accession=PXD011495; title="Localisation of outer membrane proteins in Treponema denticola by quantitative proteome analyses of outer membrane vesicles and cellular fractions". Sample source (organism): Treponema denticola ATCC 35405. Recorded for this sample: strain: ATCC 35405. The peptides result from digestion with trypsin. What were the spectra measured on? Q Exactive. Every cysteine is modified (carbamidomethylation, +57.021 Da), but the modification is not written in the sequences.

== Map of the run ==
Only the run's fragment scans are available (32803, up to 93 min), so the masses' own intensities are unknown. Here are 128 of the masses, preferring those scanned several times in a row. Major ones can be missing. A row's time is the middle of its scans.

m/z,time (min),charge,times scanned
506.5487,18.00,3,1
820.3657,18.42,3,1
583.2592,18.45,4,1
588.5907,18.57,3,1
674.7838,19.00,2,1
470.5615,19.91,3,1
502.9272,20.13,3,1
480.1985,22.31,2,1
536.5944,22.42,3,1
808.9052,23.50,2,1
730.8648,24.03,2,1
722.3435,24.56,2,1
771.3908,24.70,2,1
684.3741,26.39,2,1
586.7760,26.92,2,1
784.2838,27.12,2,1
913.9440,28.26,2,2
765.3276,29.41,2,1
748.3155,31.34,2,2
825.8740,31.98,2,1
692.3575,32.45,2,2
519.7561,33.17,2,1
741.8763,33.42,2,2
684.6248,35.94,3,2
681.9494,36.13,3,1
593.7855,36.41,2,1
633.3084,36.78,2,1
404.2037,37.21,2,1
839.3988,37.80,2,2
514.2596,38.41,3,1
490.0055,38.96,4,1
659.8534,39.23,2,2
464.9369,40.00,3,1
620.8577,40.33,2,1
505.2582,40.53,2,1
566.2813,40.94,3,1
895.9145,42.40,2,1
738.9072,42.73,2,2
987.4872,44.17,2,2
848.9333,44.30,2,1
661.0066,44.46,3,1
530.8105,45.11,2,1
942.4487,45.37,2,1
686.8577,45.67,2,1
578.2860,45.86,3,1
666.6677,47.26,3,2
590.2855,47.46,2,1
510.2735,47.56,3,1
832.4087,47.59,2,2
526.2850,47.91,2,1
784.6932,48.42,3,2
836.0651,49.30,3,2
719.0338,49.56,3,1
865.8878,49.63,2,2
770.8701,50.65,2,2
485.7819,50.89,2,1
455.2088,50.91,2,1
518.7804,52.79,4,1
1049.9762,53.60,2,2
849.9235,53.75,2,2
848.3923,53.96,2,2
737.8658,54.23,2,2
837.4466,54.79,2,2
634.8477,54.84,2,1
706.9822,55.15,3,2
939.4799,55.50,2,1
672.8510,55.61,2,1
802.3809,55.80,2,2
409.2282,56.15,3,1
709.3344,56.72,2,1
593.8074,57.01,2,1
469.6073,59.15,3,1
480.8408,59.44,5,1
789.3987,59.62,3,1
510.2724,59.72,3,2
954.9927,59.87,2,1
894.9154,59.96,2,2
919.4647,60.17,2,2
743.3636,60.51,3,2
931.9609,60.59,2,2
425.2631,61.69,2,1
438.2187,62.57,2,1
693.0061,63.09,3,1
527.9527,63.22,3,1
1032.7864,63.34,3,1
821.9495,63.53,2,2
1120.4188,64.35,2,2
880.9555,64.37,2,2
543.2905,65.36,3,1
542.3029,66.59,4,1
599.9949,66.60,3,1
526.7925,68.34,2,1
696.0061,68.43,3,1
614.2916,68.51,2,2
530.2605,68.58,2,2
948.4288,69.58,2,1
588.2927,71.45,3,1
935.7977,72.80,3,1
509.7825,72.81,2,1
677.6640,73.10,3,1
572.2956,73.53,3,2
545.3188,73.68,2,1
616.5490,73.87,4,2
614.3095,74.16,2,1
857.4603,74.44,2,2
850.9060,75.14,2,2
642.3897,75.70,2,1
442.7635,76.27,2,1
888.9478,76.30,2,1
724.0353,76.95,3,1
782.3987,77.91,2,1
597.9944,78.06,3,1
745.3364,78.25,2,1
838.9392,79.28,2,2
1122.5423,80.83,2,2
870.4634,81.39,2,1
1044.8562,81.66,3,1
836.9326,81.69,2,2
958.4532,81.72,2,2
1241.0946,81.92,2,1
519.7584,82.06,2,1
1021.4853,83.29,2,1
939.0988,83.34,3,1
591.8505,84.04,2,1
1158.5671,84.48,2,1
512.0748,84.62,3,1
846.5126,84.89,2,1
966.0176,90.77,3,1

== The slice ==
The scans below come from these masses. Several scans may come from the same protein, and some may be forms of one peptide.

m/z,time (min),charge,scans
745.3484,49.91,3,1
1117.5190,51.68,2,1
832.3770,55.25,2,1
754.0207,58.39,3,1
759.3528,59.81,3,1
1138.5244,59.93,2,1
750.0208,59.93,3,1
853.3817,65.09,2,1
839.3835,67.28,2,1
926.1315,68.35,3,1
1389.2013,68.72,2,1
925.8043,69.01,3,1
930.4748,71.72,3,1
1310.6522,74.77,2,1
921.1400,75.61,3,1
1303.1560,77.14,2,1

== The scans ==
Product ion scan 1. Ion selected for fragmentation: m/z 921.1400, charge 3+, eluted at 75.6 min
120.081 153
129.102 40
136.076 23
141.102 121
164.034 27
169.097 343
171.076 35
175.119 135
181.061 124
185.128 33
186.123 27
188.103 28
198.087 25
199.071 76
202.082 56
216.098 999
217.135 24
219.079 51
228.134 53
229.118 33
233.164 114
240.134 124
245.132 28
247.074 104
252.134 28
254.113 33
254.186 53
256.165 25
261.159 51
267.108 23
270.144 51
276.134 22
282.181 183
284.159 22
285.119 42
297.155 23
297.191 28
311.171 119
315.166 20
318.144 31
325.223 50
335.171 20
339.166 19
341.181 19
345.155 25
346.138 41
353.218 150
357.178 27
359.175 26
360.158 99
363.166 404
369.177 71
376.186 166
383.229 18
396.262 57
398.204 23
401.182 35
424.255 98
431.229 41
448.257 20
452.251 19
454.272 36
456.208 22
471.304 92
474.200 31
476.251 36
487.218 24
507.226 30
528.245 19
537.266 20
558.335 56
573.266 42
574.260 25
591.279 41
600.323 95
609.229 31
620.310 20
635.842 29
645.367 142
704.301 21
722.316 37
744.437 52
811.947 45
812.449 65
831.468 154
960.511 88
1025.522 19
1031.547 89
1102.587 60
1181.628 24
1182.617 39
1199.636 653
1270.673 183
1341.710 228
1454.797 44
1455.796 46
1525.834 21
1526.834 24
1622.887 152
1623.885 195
Fragment annotation: y(1) 175.119, y(4) 471.304, y(5) 558.335, y(6) 645.367, y(7) 744.437, y(8) 831.468, y(9) 960.511, y(10) 1031.547, y(11) 1102.587, y(12) 1199.636, y(12)(2+) 600.323, y(13) 1270.673, y(13)(2+) 635.842, y(14) 1341.710, y(15) 1454.797, y(16) 1525.834, y(17) 1622.887, y(17)(2+) 811.947, b(2) 216.098, b(3) 363.166, b(4) 476.251, b(5) 591.279, b(6) 722.316, y(4)-17 454.272, y(12)-18 1181.628, y(12)-17 1182.617, b(2)-18 198.087, b(2)-17 199.071, b(3)-18 345.155, b(3)-17 346.138, b(5)-18 573.266, b(6)-18 704.301, a(2) 188.103, a(3) 335.171, a(4) 448.257, int PA-28 141.102, int PA 169.097, int AI 185.128, int NS 202.082, int ML-28 217.135, int DM-28 219.079, int LN 228.134, int ID 229.118, int FI-28 233.164, int AAP 240.134, int ML 245.132, int DM 247.074, int TPA-18 252.134, int AIA 256.165, int FI 261.159, int TPA 270.144, int QF 276.134, int PAI 282.181, int LNS-18 297.155, int PAK 297.191, int AAPA 311.171, int LNS 315.166, int PAIA 353.218, int STPA 357.178, int MLN 359.175, int IDM 360.158, int PAAE 369.177, int FID 376.186, int TPAI 383.229, int PAIAA 424.255, int PAAES 456.208, int DMLN 474.200, int FIDM 507.226, imm. F 120.081, y(17)(2+)+i 812.449, y(15)+i 1455.796, y(16)+i 1526.834, y(17)+i 1623.885
Top hit: SQFIDMLNSTPAIAAPAAESVSSPAKR selected as M+2, very likely
From: Cytoplasmic filament protein A (cfpA, Q73PF7)

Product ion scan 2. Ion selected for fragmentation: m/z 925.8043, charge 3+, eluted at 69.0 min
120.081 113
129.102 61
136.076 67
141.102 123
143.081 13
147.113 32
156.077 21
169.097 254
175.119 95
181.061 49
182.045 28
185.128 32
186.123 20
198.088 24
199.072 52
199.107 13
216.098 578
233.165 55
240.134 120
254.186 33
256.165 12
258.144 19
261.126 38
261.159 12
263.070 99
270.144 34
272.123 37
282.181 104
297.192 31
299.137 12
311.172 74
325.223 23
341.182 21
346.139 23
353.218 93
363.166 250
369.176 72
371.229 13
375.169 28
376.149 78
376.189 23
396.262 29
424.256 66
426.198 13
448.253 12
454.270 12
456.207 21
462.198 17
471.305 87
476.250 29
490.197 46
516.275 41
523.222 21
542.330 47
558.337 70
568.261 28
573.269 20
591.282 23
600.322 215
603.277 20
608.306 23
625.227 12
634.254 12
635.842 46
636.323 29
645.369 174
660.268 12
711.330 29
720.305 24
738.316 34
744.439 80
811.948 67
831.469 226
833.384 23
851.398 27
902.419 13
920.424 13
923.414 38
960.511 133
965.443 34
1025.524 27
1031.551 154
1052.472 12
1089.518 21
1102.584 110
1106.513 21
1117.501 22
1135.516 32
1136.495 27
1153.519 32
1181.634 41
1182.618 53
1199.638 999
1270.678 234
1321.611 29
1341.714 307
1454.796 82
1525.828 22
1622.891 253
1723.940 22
Fragment annotation: y(1) 175.119, y(4) 471.305, y(5) 558.337, y(6) 645.369, y(7) 744.439, y(8) 831.469, y(9) 960.511, y(10) 1031.551, y(10)(2+) 516.275, y(11) 1102.584, y(12) 1199.638, y(12)(2+) 600.322, y(13) 1270.678, y(13)(2+) 635.842, y(14) 1341.714, y(15) 1454.796, y(16) 1525.828, y(17) 1622.891, y(17)(2+) 811.948, y(18) 1723.940, b(2) 216.098, b(3) 363.166, b(4) 476.250, b(5) 591.282, b(6) 738.316, b(7) 851.398, b(8) 965.443, b(9) 1052.472, b(10) 1153.519, b(12) 1321.611, y(12)-18 1181.634, y(12)-17 1182.618, b(2)-18 198.088, b(2)-17 199.072, b(3)-17 346.139, b(5)-18 573.269, b(6)-18 720.305, b(7)-18 833.384, b(10)-64 1089.518, b(10)-18 1135.516, b(10)-17 1136.495, a(4) 448.253, int PA-28 141.102, int AA 143.081, int PA 169.097, int AI 185.128, int TP 199.107, int FI-28 233.165, int AAP 240.134, int AIA 256.165, int M[+15.9949]L 261.126, int FI 261.159, int DM[+15.9949] 263.070, int TPA 270.144, int AAE 272.123, int PAI 282.181, int PAK 297.192, int AAPA 311.172, int PAIA 353.218, int PAAE 369.176, int M[+15.9949]LN 375.169, int FID 376.189, int PAIAA 424.256, int PAAES 456.207, int DM[+15.9949]LN 490.197, int FIDM[+15.9949] 523.222, imm. F 120.081
Top hit: SQFIDM[+15.9949]LNSTPAIAAPAAESVSSPAKR, near certain
From: Cytoplasmic filament protein A (cfpA, Q73PF7)

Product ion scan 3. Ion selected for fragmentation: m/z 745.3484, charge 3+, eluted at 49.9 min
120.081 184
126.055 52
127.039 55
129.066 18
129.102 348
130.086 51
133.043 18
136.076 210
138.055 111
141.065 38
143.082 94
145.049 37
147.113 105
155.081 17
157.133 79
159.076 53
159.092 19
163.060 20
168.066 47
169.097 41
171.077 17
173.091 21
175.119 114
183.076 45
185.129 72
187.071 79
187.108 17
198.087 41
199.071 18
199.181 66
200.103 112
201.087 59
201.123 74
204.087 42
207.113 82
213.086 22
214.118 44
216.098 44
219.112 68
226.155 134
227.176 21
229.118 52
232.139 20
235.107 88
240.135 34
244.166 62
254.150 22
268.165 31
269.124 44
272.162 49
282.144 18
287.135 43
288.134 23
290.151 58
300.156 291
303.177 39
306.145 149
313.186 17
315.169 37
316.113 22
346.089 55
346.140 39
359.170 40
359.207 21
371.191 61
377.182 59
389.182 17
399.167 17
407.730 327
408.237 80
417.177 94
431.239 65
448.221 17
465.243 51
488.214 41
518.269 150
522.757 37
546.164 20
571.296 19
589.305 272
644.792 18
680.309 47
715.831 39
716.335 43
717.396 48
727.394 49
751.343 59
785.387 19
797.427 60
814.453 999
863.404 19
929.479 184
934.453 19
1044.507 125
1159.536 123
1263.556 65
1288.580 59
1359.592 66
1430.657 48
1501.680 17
Fragment annotation: y(1) 175.119, y(2) 232.139, y(3) 303.177, y(5) 431.239, y(6) 518.269, y(7) 589.305, y(8) 717.396, y(8)(2+) 359.207, y(9) 814.453, y(9)(2+) 407.730, y(10) 929.479, y(10)(2+) 465.243, y(11) 1044.507, y(11)(2+) 522.757, y(12) 1159.536, y(13) 1288.580, y(13)(2+) 644.792, y(14)(2+) 680.309, y(15) 1430.657, y(15)(2+) 715.831, y(16) 1501.680, y(16)(2+) 751.343, b(2) 187.071, b(3) 300.156, b(4) 371.191, y(7)-18 571.296, y(9)-17 797.427, b(3)-18 282.144, b(7)-17 716.335, a(2) 159.076, a(3) 272.162, int GA 129.066, int AA 143.082, int IA-28 157.133, int AE-28 173.091, int AE-18 183.076, int IA 185.129, int QS-18 198.087, int AQ 200.103, int AE 201.087, int DI-28 201.123, int SF-28 207.113, int DP 213.086, int AAA 214.118, int QS 216.098, int FA 219.112, int PK 226.155, int DI 229.118, int SF 235.107, int AQS-18 269.124, int AQS 287.135, int SFA-18 288.134, int FAA 290.151, int SFA 306.145, int IAQ 313.186, int AED 316.113, int DDD 346.089, int SFAA 377.182, imm. F 120.081
Top hit: ADIAQSFAAAEDDDPKASGAAGR, near certain
From: Cytoplasmic filament protein A (cfpA, Q73PF7)

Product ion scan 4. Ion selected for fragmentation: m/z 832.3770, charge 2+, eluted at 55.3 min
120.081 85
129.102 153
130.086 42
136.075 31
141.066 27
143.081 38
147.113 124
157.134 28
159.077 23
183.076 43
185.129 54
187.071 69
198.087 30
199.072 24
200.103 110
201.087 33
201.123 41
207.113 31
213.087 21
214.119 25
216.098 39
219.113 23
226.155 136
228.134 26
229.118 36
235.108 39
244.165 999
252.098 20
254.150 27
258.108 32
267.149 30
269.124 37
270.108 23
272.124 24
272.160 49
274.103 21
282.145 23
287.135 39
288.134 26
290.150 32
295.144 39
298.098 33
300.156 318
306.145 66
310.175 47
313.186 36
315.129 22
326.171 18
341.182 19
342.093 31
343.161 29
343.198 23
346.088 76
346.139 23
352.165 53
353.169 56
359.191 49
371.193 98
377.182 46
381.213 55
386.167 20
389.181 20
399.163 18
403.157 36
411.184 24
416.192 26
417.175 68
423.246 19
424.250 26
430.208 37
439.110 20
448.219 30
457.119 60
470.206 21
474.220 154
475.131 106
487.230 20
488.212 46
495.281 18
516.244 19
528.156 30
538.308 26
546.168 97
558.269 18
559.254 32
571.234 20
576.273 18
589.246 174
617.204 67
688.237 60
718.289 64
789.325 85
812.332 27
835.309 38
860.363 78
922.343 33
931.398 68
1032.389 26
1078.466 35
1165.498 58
Against scan 3, this peptide measures about 570.28 Da lighter. Recurring here: that scan's b(2), b(3) and b(4). Shifted by that mass: scan 3's y(8) to 147.113 (y(1) here), y(9) to 244.165 (y(2) here), y(10) to 359.191 (y(3) here), y(11) to 474.220 (y(4) here), y(12) to 589.246 (y(5) here).
Fragment annotation: y(1) 147.113, y(2) 244.165, y(3) 359.191, y(4) 474.220, y(5) 589.246, y(6) 718.289, y(7) 789.325, y(8) 860.363, y(9) 931.398, y(10) 1078.466, y(11) 1165.498, b(2) 187.071, b(3) 300.156, b(4) 371.193, y(1)-18 129.102, y(1)-17 130.086, y(2)-18 226.155, y(3)-18 341.182, y(5)-18 571.234, b(3)-18 282.145, a(2) 159.077, a(3) 272.160, a(4) 343.198, int AA 143.081, int IA-28 157.134, int AE-18 183.076, int IA 185.129, int QS-18 198.087, int AQ 200.103, int AE 201.087, int DI-28 201.123, int SF-28 207.113, int DP 213.087, int AAA 214.119, int QS 216.098, int FA 219.113, int DI 229.118, int SF 235.108, int AQS-18 269.124, int AAE 272.124, int AQS 287.135, int SFA-18 288.134, int FAA 290.150, int SFA 306.145, int IAQ 313.186, int AAAE 343.161, int DDD 346.088, int SFAA 377.182, int EDDD 475.131, imm. F 120.081
Top hit: ADIAQSFAAAEDDDPK, near certain
From: Cytoplasmic filament protein A (cfpA, Q73PF7)

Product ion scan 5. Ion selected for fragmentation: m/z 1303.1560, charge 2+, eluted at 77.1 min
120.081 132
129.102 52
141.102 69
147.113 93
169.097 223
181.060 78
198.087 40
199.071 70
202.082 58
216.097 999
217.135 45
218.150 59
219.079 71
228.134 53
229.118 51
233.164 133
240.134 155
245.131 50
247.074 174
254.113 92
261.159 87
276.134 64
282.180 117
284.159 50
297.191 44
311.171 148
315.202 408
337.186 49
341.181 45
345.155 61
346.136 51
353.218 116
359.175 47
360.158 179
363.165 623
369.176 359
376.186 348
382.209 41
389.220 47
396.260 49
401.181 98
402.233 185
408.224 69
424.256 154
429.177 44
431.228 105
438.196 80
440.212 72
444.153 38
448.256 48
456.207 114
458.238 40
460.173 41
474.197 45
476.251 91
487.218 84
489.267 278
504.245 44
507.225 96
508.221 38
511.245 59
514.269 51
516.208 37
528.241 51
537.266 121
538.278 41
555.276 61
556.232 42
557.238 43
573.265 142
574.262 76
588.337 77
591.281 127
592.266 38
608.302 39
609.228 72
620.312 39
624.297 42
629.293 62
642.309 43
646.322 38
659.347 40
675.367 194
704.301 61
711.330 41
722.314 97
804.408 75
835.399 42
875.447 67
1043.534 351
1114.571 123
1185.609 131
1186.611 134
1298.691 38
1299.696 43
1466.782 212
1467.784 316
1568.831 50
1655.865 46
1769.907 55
Fragment annotation: y(1) 147.113, y(2) 218.150, y(3) 315.202, y(4) 402.233, y(5) 489.267, y(6) 588.337, y(7) 675.367, y(8) 804.408, y(9) 875.447, y(11) 1043.534, y(12) 1114.571, y(13) 1185.609, y(14) 1298.691, y(16) 1466.782, b(2) 216.097, b(3) 363.165, b(4) 476.251, b(5) 591.281, b(6) 722.314, b(7) 835.399, y(1)-18 129.102, y(3)-18 297.191, b(2)-18 198.087, b(2)-17 199.071, b(3)-18 345.155, b(3)-17 346.136, b(4)-18 458.238, b(5)-18 573.265, b(6)-18 704.301, a(4) 448.256, int PA-28 141.102, int PA 169.097, int NS 202.082, int ML-28 217.135, int DM-28 219.079, int LN 228.134, int ID 229.118, int FI-28 233.164, int AAP 240.134, int ML 245.131, int DM 247.074, int FI 261.159, int QF 276.134, int PAI 282.180, int AAPA 311.171, int PAIA 353.218, int MLN 359.175, int IDM 360.158, int PAAE 369.176, int FID 376.186, int QFI 389.220, int PAIAA 424.256, int PAAES 456.207, int QFID 504.245, int FIDM 507.225, int PAAESV 555.276, imm. F 120.081, y(13)+i 1186.611, y(14)+i 1299.696, y(16)+i 1467.784
Top hit: SQFIDMLNSTPAIAAPAAESVSSPAK selected as M+2, likely; SQFIDMLN[+0.9840]STPAIAAPAAESVSSPAK selected as M+1, long shot
From: Cytoplasmic filament protein A (cfpA, Q73PF7)

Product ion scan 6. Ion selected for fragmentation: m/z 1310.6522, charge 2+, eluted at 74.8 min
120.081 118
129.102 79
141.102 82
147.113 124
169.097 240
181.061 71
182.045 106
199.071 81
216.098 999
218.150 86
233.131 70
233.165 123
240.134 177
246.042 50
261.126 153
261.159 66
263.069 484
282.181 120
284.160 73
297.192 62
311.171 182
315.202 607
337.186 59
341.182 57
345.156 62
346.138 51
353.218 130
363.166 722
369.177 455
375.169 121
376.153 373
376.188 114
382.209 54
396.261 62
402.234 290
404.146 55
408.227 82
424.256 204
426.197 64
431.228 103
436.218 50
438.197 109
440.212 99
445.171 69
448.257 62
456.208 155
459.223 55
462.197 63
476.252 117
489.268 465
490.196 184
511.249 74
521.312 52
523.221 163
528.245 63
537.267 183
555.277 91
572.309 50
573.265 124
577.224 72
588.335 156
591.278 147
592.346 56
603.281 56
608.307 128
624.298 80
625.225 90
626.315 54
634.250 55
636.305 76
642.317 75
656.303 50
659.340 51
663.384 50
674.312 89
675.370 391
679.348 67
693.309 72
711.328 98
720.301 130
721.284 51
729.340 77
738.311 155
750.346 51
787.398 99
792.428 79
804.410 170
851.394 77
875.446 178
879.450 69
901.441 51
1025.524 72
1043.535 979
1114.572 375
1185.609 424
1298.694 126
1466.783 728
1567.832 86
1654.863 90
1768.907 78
Fragment annotation: y(1) 147.113, y(2) 218.150, y(3) 315.202, y(4) 402.234, y(5) 489.268, y(6) 588.335, y(7) 675.370, y(8) 804.410, y(9) 875.446, y(11) 1043.535, y(12) 1114.572, y(13) 1185.609, y(14) 1298.694, y(16) 1466.783, y(17) 1567.832, y(18) 1654.863, y(19) 1768.907, b(2) 216.098, b(3) 363.166, b(4) 476.252, b(5) 591.278, b(6) 738.311, b(7) 851.394, y(1)-18 129.102, y(3)-18 297.192, y(11)-18 1025.524, b(2)-17 199.071, b(3)-18 345.156, b(3)-17 346.138, b(4)-17 459.223, b(5)-18 573.265, b(6)-64 674.312, b(6)-18 720.301, b(6)-17 721.284, b(7)-64 787.398, b(8)-64 901.441, a(4) 448.257, int PA-28 141.102, int PA 169.097, int M[+15.9949]L-28 233.131, int FI-28 233.165, int AAP 240.134, int M[+15.9949]L 261.126, int FI 261.159, int DM[+15.9949] 263.069, int PAI 282.181, int AAPA 311.171, int PAIA 353.218, int PAAE 369.177, int M[+15.9949]LN 375.169, int IDM[+15.9949] 376.153, int FID 376.188, int PAIAA 424.256, int PAAES 456.208, int DM[+15.9949]LN 490.196, int FIDM[+15.9949] 523.221, int PAAESV 555.277, imm. F 120.081
Top hit: SQFIDM[+15.9949]LNSTPAIAAPAAESVSSPAK selected as M+1, near certain
From: Cytoplasmic filament protein A (cfpA, Q73PF7)

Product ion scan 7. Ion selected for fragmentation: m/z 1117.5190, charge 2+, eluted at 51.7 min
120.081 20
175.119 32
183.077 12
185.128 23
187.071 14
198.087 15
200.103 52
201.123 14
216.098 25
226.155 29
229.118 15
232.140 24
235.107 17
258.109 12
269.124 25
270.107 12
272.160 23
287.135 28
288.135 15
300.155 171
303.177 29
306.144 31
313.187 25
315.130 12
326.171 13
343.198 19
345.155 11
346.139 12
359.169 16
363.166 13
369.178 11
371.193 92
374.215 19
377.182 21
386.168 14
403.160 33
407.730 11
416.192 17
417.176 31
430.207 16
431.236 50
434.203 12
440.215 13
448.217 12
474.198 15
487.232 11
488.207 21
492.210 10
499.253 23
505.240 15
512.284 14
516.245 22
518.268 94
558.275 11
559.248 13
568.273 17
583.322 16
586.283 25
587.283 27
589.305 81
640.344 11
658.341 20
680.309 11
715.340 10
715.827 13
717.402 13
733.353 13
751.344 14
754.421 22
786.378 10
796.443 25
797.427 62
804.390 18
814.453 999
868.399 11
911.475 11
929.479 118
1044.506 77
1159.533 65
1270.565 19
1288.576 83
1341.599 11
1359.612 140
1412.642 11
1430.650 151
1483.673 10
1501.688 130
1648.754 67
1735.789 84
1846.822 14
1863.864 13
The same neutral mass as scan 3, at another charge, but 2 min later. The peaks in common include scan 3's y(11), y(12), y(13), y(14)(2+), y(15), y(15)(2+), y(16) and y(16)(2+).
Fragment annotation: y(1) 175.119, y(2) 232.140, y(3) 303.177, y(4) 374.215, y(5) 431.236, y(6) 518.268, y(7) 589.305, y(8) 717.402, y(9) 814.453, y(10) 929.479, y(11) 1044.506, y(12) 1159.533, y(13) 1288.576, y(14) 1359.612, y(14)(2+) 680.309, y(15) 1430.650, y(15)(2+) 715.827, y(16) 1501.688, y(16)(2+) 751.344, y(17) 1648.754, y(18) 1735.789, y(18)(2+) 868.399, b(2) 187.071, b(3) 300.155, b(4) 371.193, b(5) 499.253, b(6) 586.283, b(7) 733.353, b(8) 804.390, y(9)-18 796.443, y(9)-17 797.427, y(10)-18 911.475, y(13)-18 1270.565, y(14)-18 1341.599, y(15)-18 1412.642, y(16)-18 1483.673, y(19)-17 1846.822, b(6)-18 568.273, b(7)-18 715.340, b(8)-18 786.378, a(3) 272.160, a(4) 343.198, int IA 185.128, int QS-18 198.087, int AQ 200.103, int DI-28 201.123, int QS 216.098, int PK 226.155, int DI 229.118, int SF 235.107, int AQS-18 269.124, int AQS 287.135, int SFA-18 288.135, int SFA 306.144, int IAQ 313.187, int QSF-18 345.155, int QSF 363.166, int SFAA 377.182, int AQSF 434.203, int PKASGA 512.284, imm. F 120.081
Top hit: ADIAQSFAAAEDDDPKASGAAGR, near certain
From: Cytoplasmic filament protein A (cfpA, Q73PF7)

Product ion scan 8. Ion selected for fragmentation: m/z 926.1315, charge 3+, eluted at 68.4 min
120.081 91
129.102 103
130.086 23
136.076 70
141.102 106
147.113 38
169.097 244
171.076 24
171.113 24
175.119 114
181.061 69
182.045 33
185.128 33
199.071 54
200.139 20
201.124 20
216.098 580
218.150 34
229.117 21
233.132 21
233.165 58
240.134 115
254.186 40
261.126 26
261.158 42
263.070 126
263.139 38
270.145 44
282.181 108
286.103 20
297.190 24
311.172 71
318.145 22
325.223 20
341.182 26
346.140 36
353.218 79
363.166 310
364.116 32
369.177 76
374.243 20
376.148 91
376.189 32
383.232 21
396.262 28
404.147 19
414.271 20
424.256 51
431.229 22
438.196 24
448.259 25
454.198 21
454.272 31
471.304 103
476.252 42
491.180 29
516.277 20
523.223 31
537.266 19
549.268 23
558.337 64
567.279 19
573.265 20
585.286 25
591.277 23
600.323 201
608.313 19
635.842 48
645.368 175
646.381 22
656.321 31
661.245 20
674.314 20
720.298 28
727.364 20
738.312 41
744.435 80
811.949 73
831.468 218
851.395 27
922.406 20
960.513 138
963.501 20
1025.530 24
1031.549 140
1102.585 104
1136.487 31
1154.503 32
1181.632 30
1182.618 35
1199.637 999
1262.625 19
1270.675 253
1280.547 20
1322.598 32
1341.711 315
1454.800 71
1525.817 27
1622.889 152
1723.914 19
Relative to scan 2, the neutral mass is about 0.98 Da heavier. Shared peaks include scan 2's y(12), y(12)(2+), y(13), y(13)(2+), y(14), y(15), y(17) and y(17)(2+). Moved by the same mass: scan 2's b(10) to 1154.503, b(12) to 1322.598.
Fragment annotation: y(1) 175.119, y(4) 471.304, y(5) 558.337, y(6) 645.368, y(7) 744.435, y(8) 831.468, y(9) 960.513, y(10) 1031.549, y(10)(2+) 516.277, y(11) 1102.585, y(12) 1199.637, y(12)(2+) 600.323, y(13) 1270.675, y(13)(2+) 635.842, y(14) 1341.711, y(15) 1454.800, y(17) 1622.889, y(17)(2+) 811.949, y(20)(2+) 963.501, b(2) 216.098, b(3) 363.166, b(4) 476.252, b(5) 591.277, b(6) 738.312, b(7) 851.395, b(10) 1154.503, b(12) 1322.598, y(12)-18 1181.632, y(12)-17 1182.618, b(2)-17 199.071, b(3)-17 346.140, b(5)-18 573.265, b(6)-64 674.314, b(6)-18 720.298, b(10)-18 1136.487, a(4) 448.259, int PA-28 141.102, int PA 169.097, int AI 185.128, int AK 200.139, int ID-28 201.124, int ID 229.117, int M[+15.9949]L-28 233.132, int FI-28 233.165, int AAP 240.134, int M[+15.9949]L 261.126, int FI 261.158, int DM[+15.9949] 263.070, int TPA 270.145, int PAI 282.181, int PAK 297.190, int AAPA 311.172, int PAIA 353.218, int PAAE 369.177, int FID 376.189, int TPAI 383.232, int PAIAA 424.256, int DM[+15.9949]LN[+0.9840] 491.180, int FIDM[+15.9949] 523.223, imm. F 120.081
Top hit: SQFIDM[+15.9949]LN[+0.9840]STPAIAAPAAESVSSPAKR, very likely
From: Cytoplasmic filament protein A (cfpA, Q73PF7)

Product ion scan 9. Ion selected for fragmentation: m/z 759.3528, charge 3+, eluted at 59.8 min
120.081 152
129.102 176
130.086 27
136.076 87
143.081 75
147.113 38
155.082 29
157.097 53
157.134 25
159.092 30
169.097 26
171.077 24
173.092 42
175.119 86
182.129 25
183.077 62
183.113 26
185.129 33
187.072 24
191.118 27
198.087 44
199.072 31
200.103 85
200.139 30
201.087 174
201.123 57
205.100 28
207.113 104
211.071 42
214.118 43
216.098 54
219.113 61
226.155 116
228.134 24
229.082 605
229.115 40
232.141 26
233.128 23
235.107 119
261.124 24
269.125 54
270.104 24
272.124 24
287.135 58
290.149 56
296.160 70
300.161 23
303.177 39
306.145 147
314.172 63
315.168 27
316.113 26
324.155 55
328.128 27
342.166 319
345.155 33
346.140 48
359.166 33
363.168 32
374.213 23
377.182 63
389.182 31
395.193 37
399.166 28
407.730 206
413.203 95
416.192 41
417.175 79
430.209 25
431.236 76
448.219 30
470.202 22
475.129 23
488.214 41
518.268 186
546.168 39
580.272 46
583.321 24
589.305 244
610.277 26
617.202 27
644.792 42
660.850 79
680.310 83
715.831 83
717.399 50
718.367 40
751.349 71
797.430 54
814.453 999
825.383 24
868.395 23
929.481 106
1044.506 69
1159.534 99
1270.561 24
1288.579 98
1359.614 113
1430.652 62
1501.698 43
Against scan 7, the neutral mass is about 42.01 Da heavier. The peaks in common include scan 7's y(13), y(14), y(14)(2+), y(15), y(15)(2+), y(16), y(16)(2+) and y(18)(2+). Shifted by that mass: that scan's b(2) to 229.082, b(3) to 342.166, b(4) to 413.203.
Fragment annotation: y(1) 175.119, y(2) 232.141, y(3) 303.177, y(4) 374.213, y(5) 431.236, y(6) 518.268, y(7) 589.305, y(8) 717.399, y(9) 814.453, y(9)(2+) 407.730, y(10) 929.481, y(11) 1044.506, y(12) 1159.534, y(12)(2+) 580.272, y(13) 1288.579, y(13)(2+) 644.792, y(14) 1359.614, y(14)(2+) 680.310, y(15) 1430.652, y(15)(2+) 715.831, y(16) 1501.698, y(16)(2+) 751.349, y(18)(2+) 868.395, b(2) 229.082, b(3) 342.166, b(4) 413.203, y(9)-17 797.430, y(13)-18 1270.561, b(2)-18 211.071, b(3)-18 324.155, b(4)-18 395.193, b(6)-18 610.277, a(2) 201.087, a(3) 314.172, int AA 143.081, int IA-28 157.134, int IA 185.129, int FA-28 191.118, int QS-18 198.087, int AQ 200.103, int KA 200.139, int SF-28 207.113, int AAA 214.118, int QS 216.098, int FA 219.113, int PK 226.155, int SF 235.107, int AQS-18 269.125, int AAE 272.124, int AQS 287.135, int FAA 290.149, int SFA 306.145, int AED 316.113, int QSF-18 345.155, int QSF 363.168, int SFAA 377.182, int EDDD 475.129, imm. F 120.081
Top hit: [+42.0106]-ADIAQSFAAAEDDDPKASGAAGR, very likely
From: Cytoplasmic filament protein A (cfpA, Q73PF7)

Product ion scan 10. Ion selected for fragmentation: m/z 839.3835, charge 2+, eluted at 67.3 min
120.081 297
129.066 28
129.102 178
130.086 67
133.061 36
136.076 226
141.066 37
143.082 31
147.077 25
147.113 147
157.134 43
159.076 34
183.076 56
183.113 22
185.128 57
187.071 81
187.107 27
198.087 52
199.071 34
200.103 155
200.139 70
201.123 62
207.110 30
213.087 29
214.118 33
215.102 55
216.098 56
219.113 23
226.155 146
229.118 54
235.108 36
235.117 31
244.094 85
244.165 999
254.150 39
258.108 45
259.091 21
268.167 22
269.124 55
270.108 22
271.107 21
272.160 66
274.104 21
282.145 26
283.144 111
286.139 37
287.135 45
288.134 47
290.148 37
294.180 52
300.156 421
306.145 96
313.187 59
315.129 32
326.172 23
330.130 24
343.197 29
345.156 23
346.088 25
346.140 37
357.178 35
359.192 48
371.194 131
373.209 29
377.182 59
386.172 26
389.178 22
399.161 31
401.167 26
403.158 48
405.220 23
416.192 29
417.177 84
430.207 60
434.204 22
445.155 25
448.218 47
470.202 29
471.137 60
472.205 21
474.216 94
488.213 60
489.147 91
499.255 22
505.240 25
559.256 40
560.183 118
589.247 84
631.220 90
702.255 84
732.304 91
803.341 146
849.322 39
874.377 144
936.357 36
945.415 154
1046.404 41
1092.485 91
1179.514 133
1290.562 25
Relative to scan 4, this peptide measures about 14.01 Da heavier. Recurring here: that scan's b(2), b(3), b(4), y(1), y(2), y(3), y(4) and y(5). Moved by the same mass: that scan's y(6) to 732.304, y(7) to 803.341, y(8) to 874.377, y(9) to 945.415, y(10) to 1092.485.
Fragment annotation: y(1) 147.113, y(2) 244.165, y(3) 359.192, y(4) 474.216, y(5) 589.247, y(6) 732.304, y(7) 803.341, y(8) 874.377, y(9) 945.415, y(10) 1092.485, y(11) 1179.514, b(2) 187.071, b(3) 300.156, b(4) 371.194, b(5) 499.255, y(1)-18 129.102, y(1)-17 130.086, y(2)-18 226.155, b(3)-18 282.145, a(2) 159.076, a(3) 272.160, a(4) 343.197, int AA 143.082, int IA-28 157.134, int IA 185.128, int AE[+14.0157]-28 187.107, int QS-18 198.087, int AQ 200.103, int DI-28 201.123, int DP 213.087, int AAA 214.118, int AE[+14.0157] 215.102, int QS 216.098, int FA 219.113, int DI 229.118, int SF 235.108, int E[+14.0157]D 259.091, int AQS-18 269.124, int AAE[+14.0157] 286.139, int AQS 287.135, int SFA-18 288.134, int FAA 290.148, int SFA 306.145, int IAQ 313.187, int AE[+14.0157]D 330.130, int DDD 346.088, int AAAE[+14.0157] 357.178, int SFAA 377.182, int AAE[+14.0157]D 401.167, int AQSF 434.204, int AE[+14.0157]DD 445.155, int E[+14.0157]DDD 489.147, imm. F 120.081
Top hit: ADIAQSFAAAE[+14.0157]DDDPK, very likely
From: Cytoplasmic filament protein A (cfpA, Q73PF7)

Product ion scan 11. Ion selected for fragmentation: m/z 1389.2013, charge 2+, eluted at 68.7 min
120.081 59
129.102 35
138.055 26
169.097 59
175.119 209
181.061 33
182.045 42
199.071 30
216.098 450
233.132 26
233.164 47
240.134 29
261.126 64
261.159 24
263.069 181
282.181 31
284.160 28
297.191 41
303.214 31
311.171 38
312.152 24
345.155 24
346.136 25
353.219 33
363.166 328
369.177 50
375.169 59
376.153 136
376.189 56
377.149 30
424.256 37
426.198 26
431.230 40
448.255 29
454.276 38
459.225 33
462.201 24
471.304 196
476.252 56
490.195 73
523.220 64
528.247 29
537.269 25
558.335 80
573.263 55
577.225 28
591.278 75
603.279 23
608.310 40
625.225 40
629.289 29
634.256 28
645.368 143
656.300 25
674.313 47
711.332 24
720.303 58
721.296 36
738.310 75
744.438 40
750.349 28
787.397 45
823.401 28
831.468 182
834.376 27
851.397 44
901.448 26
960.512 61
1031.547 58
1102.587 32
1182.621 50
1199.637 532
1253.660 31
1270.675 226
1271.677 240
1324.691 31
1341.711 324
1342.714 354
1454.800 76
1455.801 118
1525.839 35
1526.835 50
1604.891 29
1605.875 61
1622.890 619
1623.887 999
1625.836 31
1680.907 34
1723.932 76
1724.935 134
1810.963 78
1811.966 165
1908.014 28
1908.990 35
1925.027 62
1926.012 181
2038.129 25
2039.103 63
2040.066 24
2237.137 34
Fragment annotation: y(1) 175.119, y(2) 303.214, y(4) 471.304, y(5) 558.335, y(6) 645.368, y(7) 744.438, y(8) 831.468, y(9) 960.512, y(10) 1031.547, y(11) 1102.587, y(12) 1199.637, y(13) 1270.675, y(14) 1341.711, y(15) 1454.800, y(16) 1525.839, y(17) 1622.890, y(18) 1723.932, y(19) 1810.963, b(2) 216.098, b(3) 363.166, b(4) 476.252, b(5) 591.278, b(6) 738.310, b(7) 851.397, y(4)-17 454.276, y(12)-17 1182.621, y(13)-17 1253.660, y(14)-17 1324.691, y(23)-64 2237.137, b(2)-17 199.071, b(3)-18 345.155, b(3)-17 346.136, b(4)-17 459.225, b(5)-18 573.263, b(6)-64 674.313, b(6)-18 720.303, b(7)-64 787.397, b(7)-17 834.376, a(4) 448.255, a(7) 823.401, int PA 169.097, int M[+15.9949]L-28 233.132, int FI-28 233.164, int AAP 240.134, int M[+15.9949]L 261.126, int FI 261.159, int DM[+15.9949] 263.069, int PAI 282.181, int PAK 297.191, int AAPA 311.171, int PAIA 353.219, int PAAE 369.177, int IDM[+15.9949] 376.153, int FID 376.189, int PAIAA 424.256, int FIDM[+15.9949] 523.220, imm. F 120.081, y(13)+i 1271.677, y(14)+i 1342.714, y(15)+i 1455.801, y(16)+i 1526.835, y(17)+i 1623.887, y(18)+i 1724.935, y(19)+i 1811.966
Top hit: SQFIDM[+15.9949]LN[+0.9840]STPAIAAPAAESVSSPAKR selected as M+1, toss-up; SQFIDM[+15.9949]LNSTPAIAAPAAESVSSPAKR selected as M+2, long shot
From: Cytoplasmic filament protein A (cfpA, Q73PF7)

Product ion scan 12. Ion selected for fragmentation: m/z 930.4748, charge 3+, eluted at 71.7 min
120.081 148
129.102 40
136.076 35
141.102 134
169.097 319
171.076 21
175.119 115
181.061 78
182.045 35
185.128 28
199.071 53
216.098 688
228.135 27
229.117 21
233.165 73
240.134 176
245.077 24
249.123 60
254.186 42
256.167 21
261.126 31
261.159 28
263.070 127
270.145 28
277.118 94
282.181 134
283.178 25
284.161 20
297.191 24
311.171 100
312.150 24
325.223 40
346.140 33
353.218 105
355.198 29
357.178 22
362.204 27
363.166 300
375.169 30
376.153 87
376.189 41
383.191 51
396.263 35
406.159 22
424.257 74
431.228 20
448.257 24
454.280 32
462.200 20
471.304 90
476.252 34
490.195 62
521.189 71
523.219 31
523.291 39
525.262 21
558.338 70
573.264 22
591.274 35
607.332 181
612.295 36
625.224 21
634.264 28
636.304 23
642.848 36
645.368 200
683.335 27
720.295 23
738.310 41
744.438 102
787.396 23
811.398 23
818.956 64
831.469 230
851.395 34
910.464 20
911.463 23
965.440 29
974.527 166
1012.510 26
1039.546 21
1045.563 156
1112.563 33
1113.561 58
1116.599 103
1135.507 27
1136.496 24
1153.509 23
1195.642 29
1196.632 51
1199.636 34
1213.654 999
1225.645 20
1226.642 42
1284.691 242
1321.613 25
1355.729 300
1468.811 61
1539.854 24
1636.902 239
Relative to scan 2, this peptide measures about 14.01 Da heavier. Shared peaks include scan 2's b(10), b(12), y(1), y(4), y(5), y(6), y(7) and y(8). Moved by the same mass, divided by the ion's charge: scan 2's y(9) to 974.527, y(10) to 1045.563, y(10)(2+) to 523.291, y(11) to 1116.599, y(12) to 1213.654.
Fragment annotation: y(1) 175.119, y(4) 471.304, y(5) 558.338, y(6) 645.368, y(7) 744.438, y(8) 831.469, y(9) 974.527, y(10) 1045.563, y(10)(2+) 523.291, y(11) 1116.599, y(12) 1213.654, y(12)(2+) 607.332, y(13) 1284.691, y(13)(2+) 642.848, y(14) 1355.729, y(15) 1468.811, y(16) 1539.854, y(17) 1636.902, y(17)(2+) 818.956, b(2) 216.098, b(3) 363.166, b(4) 476.252, b(5) 591.274, b(6) 738.310, b(7) 851.395, b(8) 965.440, b(10) 1153.509, b(12) 1321.613, y(4)-17 454.280, y(12)-18 1195.642, y(12)-17 1196.632, b(2)-17 199.071, b(3)-17 346.140, b(5)-18 573.264, b(6)-18 720.295, b(7)-64 787.396, b(10)-18 1135.507, b(10)-17 1136.496, a(4) 448.257, int PA-28 141.102, int PA 169.097, int AI 185.128, int LN 228.135, int ID 229.117, int FI-28 233.165, int AAP 240.134, int AIA 256.167, int M[+15.9949]L 261.126, int FI 261.159, int DM[+15.9949] 263.070, int TPA 270.145, int PAI 282.181, int PAK 297.191, int AAPA 311.171, int PAIA 353.218, int STPA 357.178, int M[+15.9949]LN 375.169, int IDM[+15.9949] 376.153, int FID 376.189, int PAAE[+14.0157] 383.191, int PAIAA 424.257, int M[+15.9949]LNS 462.200, int DM[+15.9949]LN 490.195, int FIDM[+15.9949] 523.219, imm. F 120.081
Top hit: SQFIDM[+15.9949]LNSTPAIAAPAAE[+14.0157]SVSSPAKR, very likely
From: Cytoplasmic filament protein A (cfpA, Q73PF7)

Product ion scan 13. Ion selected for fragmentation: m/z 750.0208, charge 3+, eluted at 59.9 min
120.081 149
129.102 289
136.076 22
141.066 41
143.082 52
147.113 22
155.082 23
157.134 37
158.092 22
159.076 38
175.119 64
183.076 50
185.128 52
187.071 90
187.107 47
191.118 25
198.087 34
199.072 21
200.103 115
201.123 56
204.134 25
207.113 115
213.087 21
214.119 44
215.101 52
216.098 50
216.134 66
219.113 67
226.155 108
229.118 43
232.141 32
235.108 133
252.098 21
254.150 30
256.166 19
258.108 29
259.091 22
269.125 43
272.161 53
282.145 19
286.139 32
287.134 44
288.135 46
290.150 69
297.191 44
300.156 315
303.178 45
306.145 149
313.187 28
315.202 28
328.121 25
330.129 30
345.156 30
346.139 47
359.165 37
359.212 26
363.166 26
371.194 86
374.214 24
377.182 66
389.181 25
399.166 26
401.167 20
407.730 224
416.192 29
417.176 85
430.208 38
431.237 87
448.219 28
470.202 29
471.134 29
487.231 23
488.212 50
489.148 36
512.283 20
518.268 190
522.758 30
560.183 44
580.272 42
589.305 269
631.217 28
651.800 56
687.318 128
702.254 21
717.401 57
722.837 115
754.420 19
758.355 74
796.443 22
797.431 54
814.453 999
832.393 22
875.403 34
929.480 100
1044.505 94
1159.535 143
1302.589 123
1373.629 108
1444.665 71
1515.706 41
Compared with scan 7, this peptide measures about 14.02 Da heavier. The peaks in common include that scan's y(5), y(6), y(7), y(8), y(9), y(10), y(11) and y(12). Shifted by that mass, divided by the ion's charge: that scan's y(13) to 1302.589, y(14) to 1373.629, y(14)(2+) to 687.318, y(15) to 1444.665, y(15)(2+) to 722.837.
Fragment annotation: y(1) 175.119, y(2) 232.141, y(3) 303.178, y(4) 374.214, y(5) 431.237, y(6) 518.268, y(7) 589.305, y(8) 717.401, y(9) 814.453, y(9)(2+) 407.730, y(10) 929.480, y(11) 1044.505, y(11)(2+) 522.758, y(12) 1159.535, y(12)(2+) 580.272, y(13) 1302.589, y(13)(2+) 651.800, y(14) 1373.629, y(14)(2+) 687.318, y(15) 1444.665, y(15)(2+) 722.837, y(16) 1515.706, y(16)(2+) 758.355, y(18)(2+) 875.403, b(2) 187.071, b(3) 300.156, b(4) 371.194, y(1)-17 158.092, y(9)-18 796.443, y(9)-17 797.431, b(3)-18 282.145, a(2) 159.076, a(3) 272.161, int AA 143.082, int IA-28 157.134, int IA 185.128, int AE[+14.0157]-28 187.107, int FA-28 191.118, int QS-18 198.087, int AQ 200.103, int DI-28 201.123, int SF-28 207.113, int DP 213.087, int AAA 214.119, int AE[+14.0157] 215.101, int QS 216.098, int FA 219.113, int PK 226.155, int DI 229.118, int SF 235.108, int E[+14.0157]D 259.091, int AQS-18 269.125, int AAE[+14.0157] 286.139, int AQS 287.134, int SFA-18 288.135, int FAA 290.150, int PKA 297.191, int SFA 306.145, int IAQ 313.187, int AE[+14.0157]D 330.129, int QSF-18 345.156, int QSF 363.166, int SFAA 377.182, int AAE[+14.0157]D 401.167, int E[+14.0157]DDD 489.148, int PKASGA 512.283, imm. F 120.081
Top hit: ADIAQSFAAAE[+14.0157]DDDPKASGAAGR, very likely
From: Cytoplasmic filament protein A (cfpA, Q73PF7)

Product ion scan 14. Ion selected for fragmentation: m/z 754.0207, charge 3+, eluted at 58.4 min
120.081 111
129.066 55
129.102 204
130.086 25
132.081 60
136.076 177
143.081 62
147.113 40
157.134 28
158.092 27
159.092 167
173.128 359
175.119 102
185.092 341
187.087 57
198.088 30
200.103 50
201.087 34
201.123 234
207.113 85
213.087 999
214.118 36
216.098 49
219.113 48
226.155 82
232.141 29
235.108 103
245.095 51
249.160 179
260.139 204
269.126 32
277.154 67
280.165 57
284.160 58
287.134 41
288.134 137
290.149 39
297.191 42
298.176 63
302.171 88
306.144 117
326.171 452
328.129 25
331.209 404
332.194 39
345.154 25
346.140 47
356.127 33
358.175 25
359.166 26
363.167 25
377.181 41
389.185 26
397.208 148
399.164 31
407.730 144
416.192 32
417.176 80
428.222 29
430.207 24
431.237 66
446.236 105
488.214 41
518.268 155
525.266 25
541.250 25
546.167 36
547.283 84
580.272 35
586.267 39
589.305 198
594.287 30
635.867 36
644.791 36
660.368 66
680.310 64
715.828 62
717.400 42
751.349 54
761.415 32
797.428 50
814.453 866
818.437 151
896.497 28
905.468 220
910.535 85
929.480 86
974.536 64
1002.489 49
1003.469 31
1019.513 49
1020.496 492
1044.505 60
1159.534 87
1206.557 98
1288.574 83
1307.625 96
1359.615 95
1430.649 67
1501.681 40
Relative to scan 7, this peptide measures about 26.02 Da heavier. Shared peaks include that scan's y(12), y(13), y(14), y(14)(2+), y(15), y(15)(2+), y(16) and y(16)(2+). Moved by the same mass: scan 7's b(2) to 213.087, b(3) to 326.171, b(4) to 397.208, b(5) to 525.266.
Fragment annotation: y(1) 175.119, y(2) 232.141, y(5) 431.237, y(6) 518.268, y(7) 589.305, y(8) 717.400, y(9) 814.453, y(9)(2+) 407.730, y(10) 929.480, y(11) 1044.505, y(12) 1159.534, y(12)(2+) 580.272, y(13) 1288.574, y(13)(2+) 644.791, y(14) 1359.615, y(14)(2+) 680.310, y(15) 1430.649, y(15)(2+) 715.828, y(16) 1501.681, y(16)(2+) 751.349, b(2) 213.087, b(3) 326.171, b(4) 397.208, b(5) 525.266, y(1)-17 158.092, y(9)-17 797.428, b(6)-18 594.287, a(2) 185.092, a(3) 298.176, int GA 129.066, int AA 143.081, int QS-18 198.088, int AQ 200.103, int AE 201.087, int SF-28 207.113, int AAA 214.118, int QS 216.098, int FA 219.113, int PK 226.155, int SF 235.108, int AQS-18 269.126, int AQS 287.134, int SFA-18 288.134, int FAA 290.149, int PKA 297.191, int SFA 306.144, int QSF-18 345.154, int QSF 363.167, int SFAA 377.181, imm. F 120.081
Top hit: [+26.0157]-ADIAQSFAAAEDDDPKASGAAGR, very likely
From: Cytoplasmic filament protein A (cfpA, Q73PF7)

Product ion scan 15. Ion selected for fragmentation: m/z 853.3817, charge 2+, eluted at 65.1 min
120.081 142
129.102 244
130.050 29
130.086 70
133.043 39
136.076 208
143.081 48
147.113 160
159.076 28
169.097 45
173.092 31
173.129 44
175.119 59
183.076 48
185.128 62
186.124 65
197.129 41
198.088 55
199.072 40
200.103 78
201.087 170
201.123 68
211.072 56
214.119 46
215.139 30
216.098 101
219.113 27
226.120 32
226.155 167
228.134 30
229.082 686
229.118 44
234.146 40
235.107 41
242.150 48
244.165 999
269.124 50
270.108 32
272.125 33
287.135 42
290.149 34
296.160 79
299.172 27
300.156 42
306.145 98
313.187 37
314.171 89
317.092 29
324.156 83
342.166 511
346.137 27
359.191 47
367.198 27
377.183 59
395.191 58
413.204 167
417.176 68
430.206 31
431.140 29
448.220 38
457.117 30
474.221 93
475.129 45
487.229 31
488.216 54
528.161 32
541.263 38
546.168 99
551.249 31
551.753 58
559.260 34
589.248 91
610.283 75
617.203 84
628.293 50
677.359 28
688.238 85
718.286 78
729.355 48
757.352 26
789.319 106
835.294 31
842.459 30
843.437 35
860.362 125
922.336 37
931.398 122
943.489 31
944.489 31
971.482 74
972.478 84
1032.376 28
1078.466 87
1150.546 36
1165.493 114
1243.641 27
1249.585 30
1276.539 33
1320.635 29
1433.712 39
Compared with scan 4, this peptide measures about 42.01 Da heavier. Shared peaks include that scan's y(4), y(5), y(6), y(7), y(8), y(9), y(10) and y(11). Shifted by that mass: scan 4's b(2) to 229.082, b(3) to 342.166, b(4) to 413.204.
Fragment annotation: y(1) 147.113, y(2) 244.165, y(3) 359.191, y(4) 474.221, y(5) 589.248, y(6) 718.286, y(7) 789.319, y(8) 860.362, y(9) 931.398, y(10) 1078.466, y(11) 1165.493, b(2) 229.082, b(3) 342.166, b(4) 413.204, b(5) 541.263, b(6) 628.293, y(1)-18 129.102, y(1)-17 130.086, y(2)-18 226.155, y(12)-17 1276.539, b(2)-18 211.072, b(3)-18 324.156, b(4)-18 395.191, b(6)-18 610.283, b(7)-18 757.352, a(2) 201.087, a(3) 314.171, int AA 143.081, int IA 185.128, int QS-18 198.088, int AQ 200.103, int DI-28 201.123, int AAA 214.119, int QS 216.098, int FA 219.113, int DI 229.118, int SF 235.107, int AQS-18 269.124, int AAE 272.125, int AQS 287.135, int FAA 290.149, int DIA 300.156, int SFA 306.145, int IAQ 313.187, int SFAA 377.183, int AEDD 431.140, int EDDD 475.129, imm. F 120.081
Top hit: [+42.0106]-ADIAQSFAAAEDDDPK, very likely
From: Cytoplasmic filament protein A (cfpA, Q73PF7)

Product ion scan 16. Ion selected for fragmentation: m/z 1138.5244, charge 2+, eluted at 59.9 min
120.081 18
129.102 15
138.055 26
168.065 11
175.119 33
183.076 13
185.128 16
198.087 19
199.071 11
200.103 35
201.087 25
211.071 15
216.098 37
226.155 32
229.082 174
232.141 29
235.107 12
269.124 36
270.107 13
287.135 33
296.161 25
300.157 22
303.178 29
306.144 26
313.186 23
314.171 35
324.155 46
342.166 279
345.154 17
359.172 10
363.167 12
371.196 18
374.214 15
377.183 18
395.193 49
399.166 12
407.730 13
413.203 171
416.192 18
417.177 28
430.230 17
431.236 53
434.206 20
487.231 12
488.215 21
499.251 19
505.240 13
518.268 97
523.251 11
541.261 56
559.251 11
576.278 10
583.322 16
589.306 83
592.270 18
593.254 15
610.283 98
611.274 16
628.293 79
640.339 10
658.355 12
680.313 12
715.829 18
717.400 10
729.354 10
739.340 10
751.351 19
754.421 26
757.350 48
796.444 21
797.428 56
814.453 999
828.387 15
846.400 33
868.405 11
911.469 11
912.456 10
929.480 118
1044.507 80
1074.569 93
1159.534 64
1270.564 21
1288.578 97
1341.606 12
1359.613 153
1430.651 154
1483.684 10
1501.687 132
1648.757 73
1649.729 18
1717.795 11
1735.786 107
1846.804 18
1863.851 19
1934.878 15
Same neutral mass as scan 9, at another charge and at about the same time. The peaks in common include that scan's y(13), y(14), y(14)(2+), y(15), y(15)(2+), y(16), y(16)(2+) and y(18)(2+).
Fragment annotation: y(1) 175.119, y(2) 232.141, y(3) 303.178, y(4) 374.214, y(5) 431.236, y(6) 518.268, y(7) 589.306, y(8) 717.400, y(9) 814.453, y(10) 929.480, y(11) 1044.507, y(12) 1159.534, y(13) 1288.578, y(14) 1359.613, y(14)(2+) 680.313, y(15) 1430.651, y(15)(2+) 715.829, y(16) 1501.687, y(16)(2+) 751.351, y(17) 1648.757, y(18) 1735.786, y(18)(2+) 868.405, y(19) 1863.851, y(20) 1934.878, b(2) 229.082, b(3) 342.166, b(4) 413.203, b(5) 541.261, b(6) 628.293, b(8) 846.400, y(9)-18 796.444, y(9)-17 797.428, y(10)-18 911.469, y(10)-17 912.456, y(13)-18 1270.564, y(14)-18 1341.606, y(16)-18 1483.684, b(2)-18 211.071, b(3)-18 324.155, b(4)-18 395.193, b(5)-18 523.251, b(6)-18 610.283, b(7)-18 757.350, b(8)-18 828.387, a(2) 201.087, a(3) 314.171, int IA 185.128, int QS-18 198.087, int AQ 200.103, int QS 216.098, int PK 226.155, int SF 235.107, int AQS-18 269.124, int AQS 287.135, int DIA 300.157, int SFA 306.144, int IAQ 313.186, int QSF-18 345.154, int QSF 363.167, int SFAA 377.183, int AQSF 434.206, imm. F 120.081
Top hit: [+42.0106]-ADIAQSFAAAEDDDPKASGAAGR, very likely
From: Cytoplasmic filament protein A (cfpA, Q73PF7)

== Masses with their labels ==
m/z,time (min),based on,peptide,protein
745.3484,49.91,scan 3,ADIAQSFAAAEDDDPKASGAAGR,cfpA
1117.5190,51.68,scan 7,ADIAQSFAAAEDDDPKASGAAGR,cfpA
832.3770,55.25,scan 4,ADIAQSFAAAEDDDPK,cfpA
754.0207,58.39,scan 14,[+26.0157]-ADIAQSFAAAEDDDPKASGAAGR,cfpA
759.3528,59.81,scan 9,[+42.0106]-ADIAQSFAAAEDDDPKASGAAGR,cfpA
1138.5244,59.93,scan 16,[+42.0106]-ADIAQSFAAAEDDDPKASGAAGR,cfpA
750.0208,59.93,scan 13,ADIAQSFAAAE[+14.0157]DDDPKASGAAGR,cfpA
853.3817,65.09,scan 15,[+42.0106]-ADIAQSFAAAEDDDPK,cfpA
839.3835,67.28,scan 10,ADIAQSFAAAE[+14.0157]DDDPK,cfpA
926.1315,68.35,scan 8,SQFIDM[+15.9949]LN[+0.9840]STPAIAAPAAESVSSPAKR,cfpA
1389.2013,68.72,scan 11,SQFIDM[+15.9949]LN[+0.9840]STPAIAAPAAESVSSPAKR selected as M+1 (uncertain),cfpA
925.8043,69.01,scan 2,SQFIDM[+15.9949]LNSTPAIAAPAAESVSSPAKR,cfpA
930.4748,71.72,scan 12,SQFIDM[+15.9949]LNSTPAIAAPAAE[+14.0157]SVSSPAKR,cfpA
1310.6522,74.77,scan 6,SQFIDM[+15.9949]LNSTPAIAAPAAESVSSPAK selected as M+1,cfpA
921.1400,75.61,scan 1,SQFIDMLNSTPAIAAPAAESVSSPAKR selected as M+2,cfpA
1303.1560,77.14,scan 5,SQFIDMLNSTPAIAAPAAESVSSPAK selected as M+2 (uncertain),cfpA

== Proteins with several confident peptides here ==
- Scans 1, 2, 3, 4, 5, 6, 7, 8, 9, 10, 11, 12, 13, 14, 15 and 16: 4 peptides of Cytoplasmic filament protein A (cfpA, Q73PF7). These scans cover residues 601-650 of its 682 residues.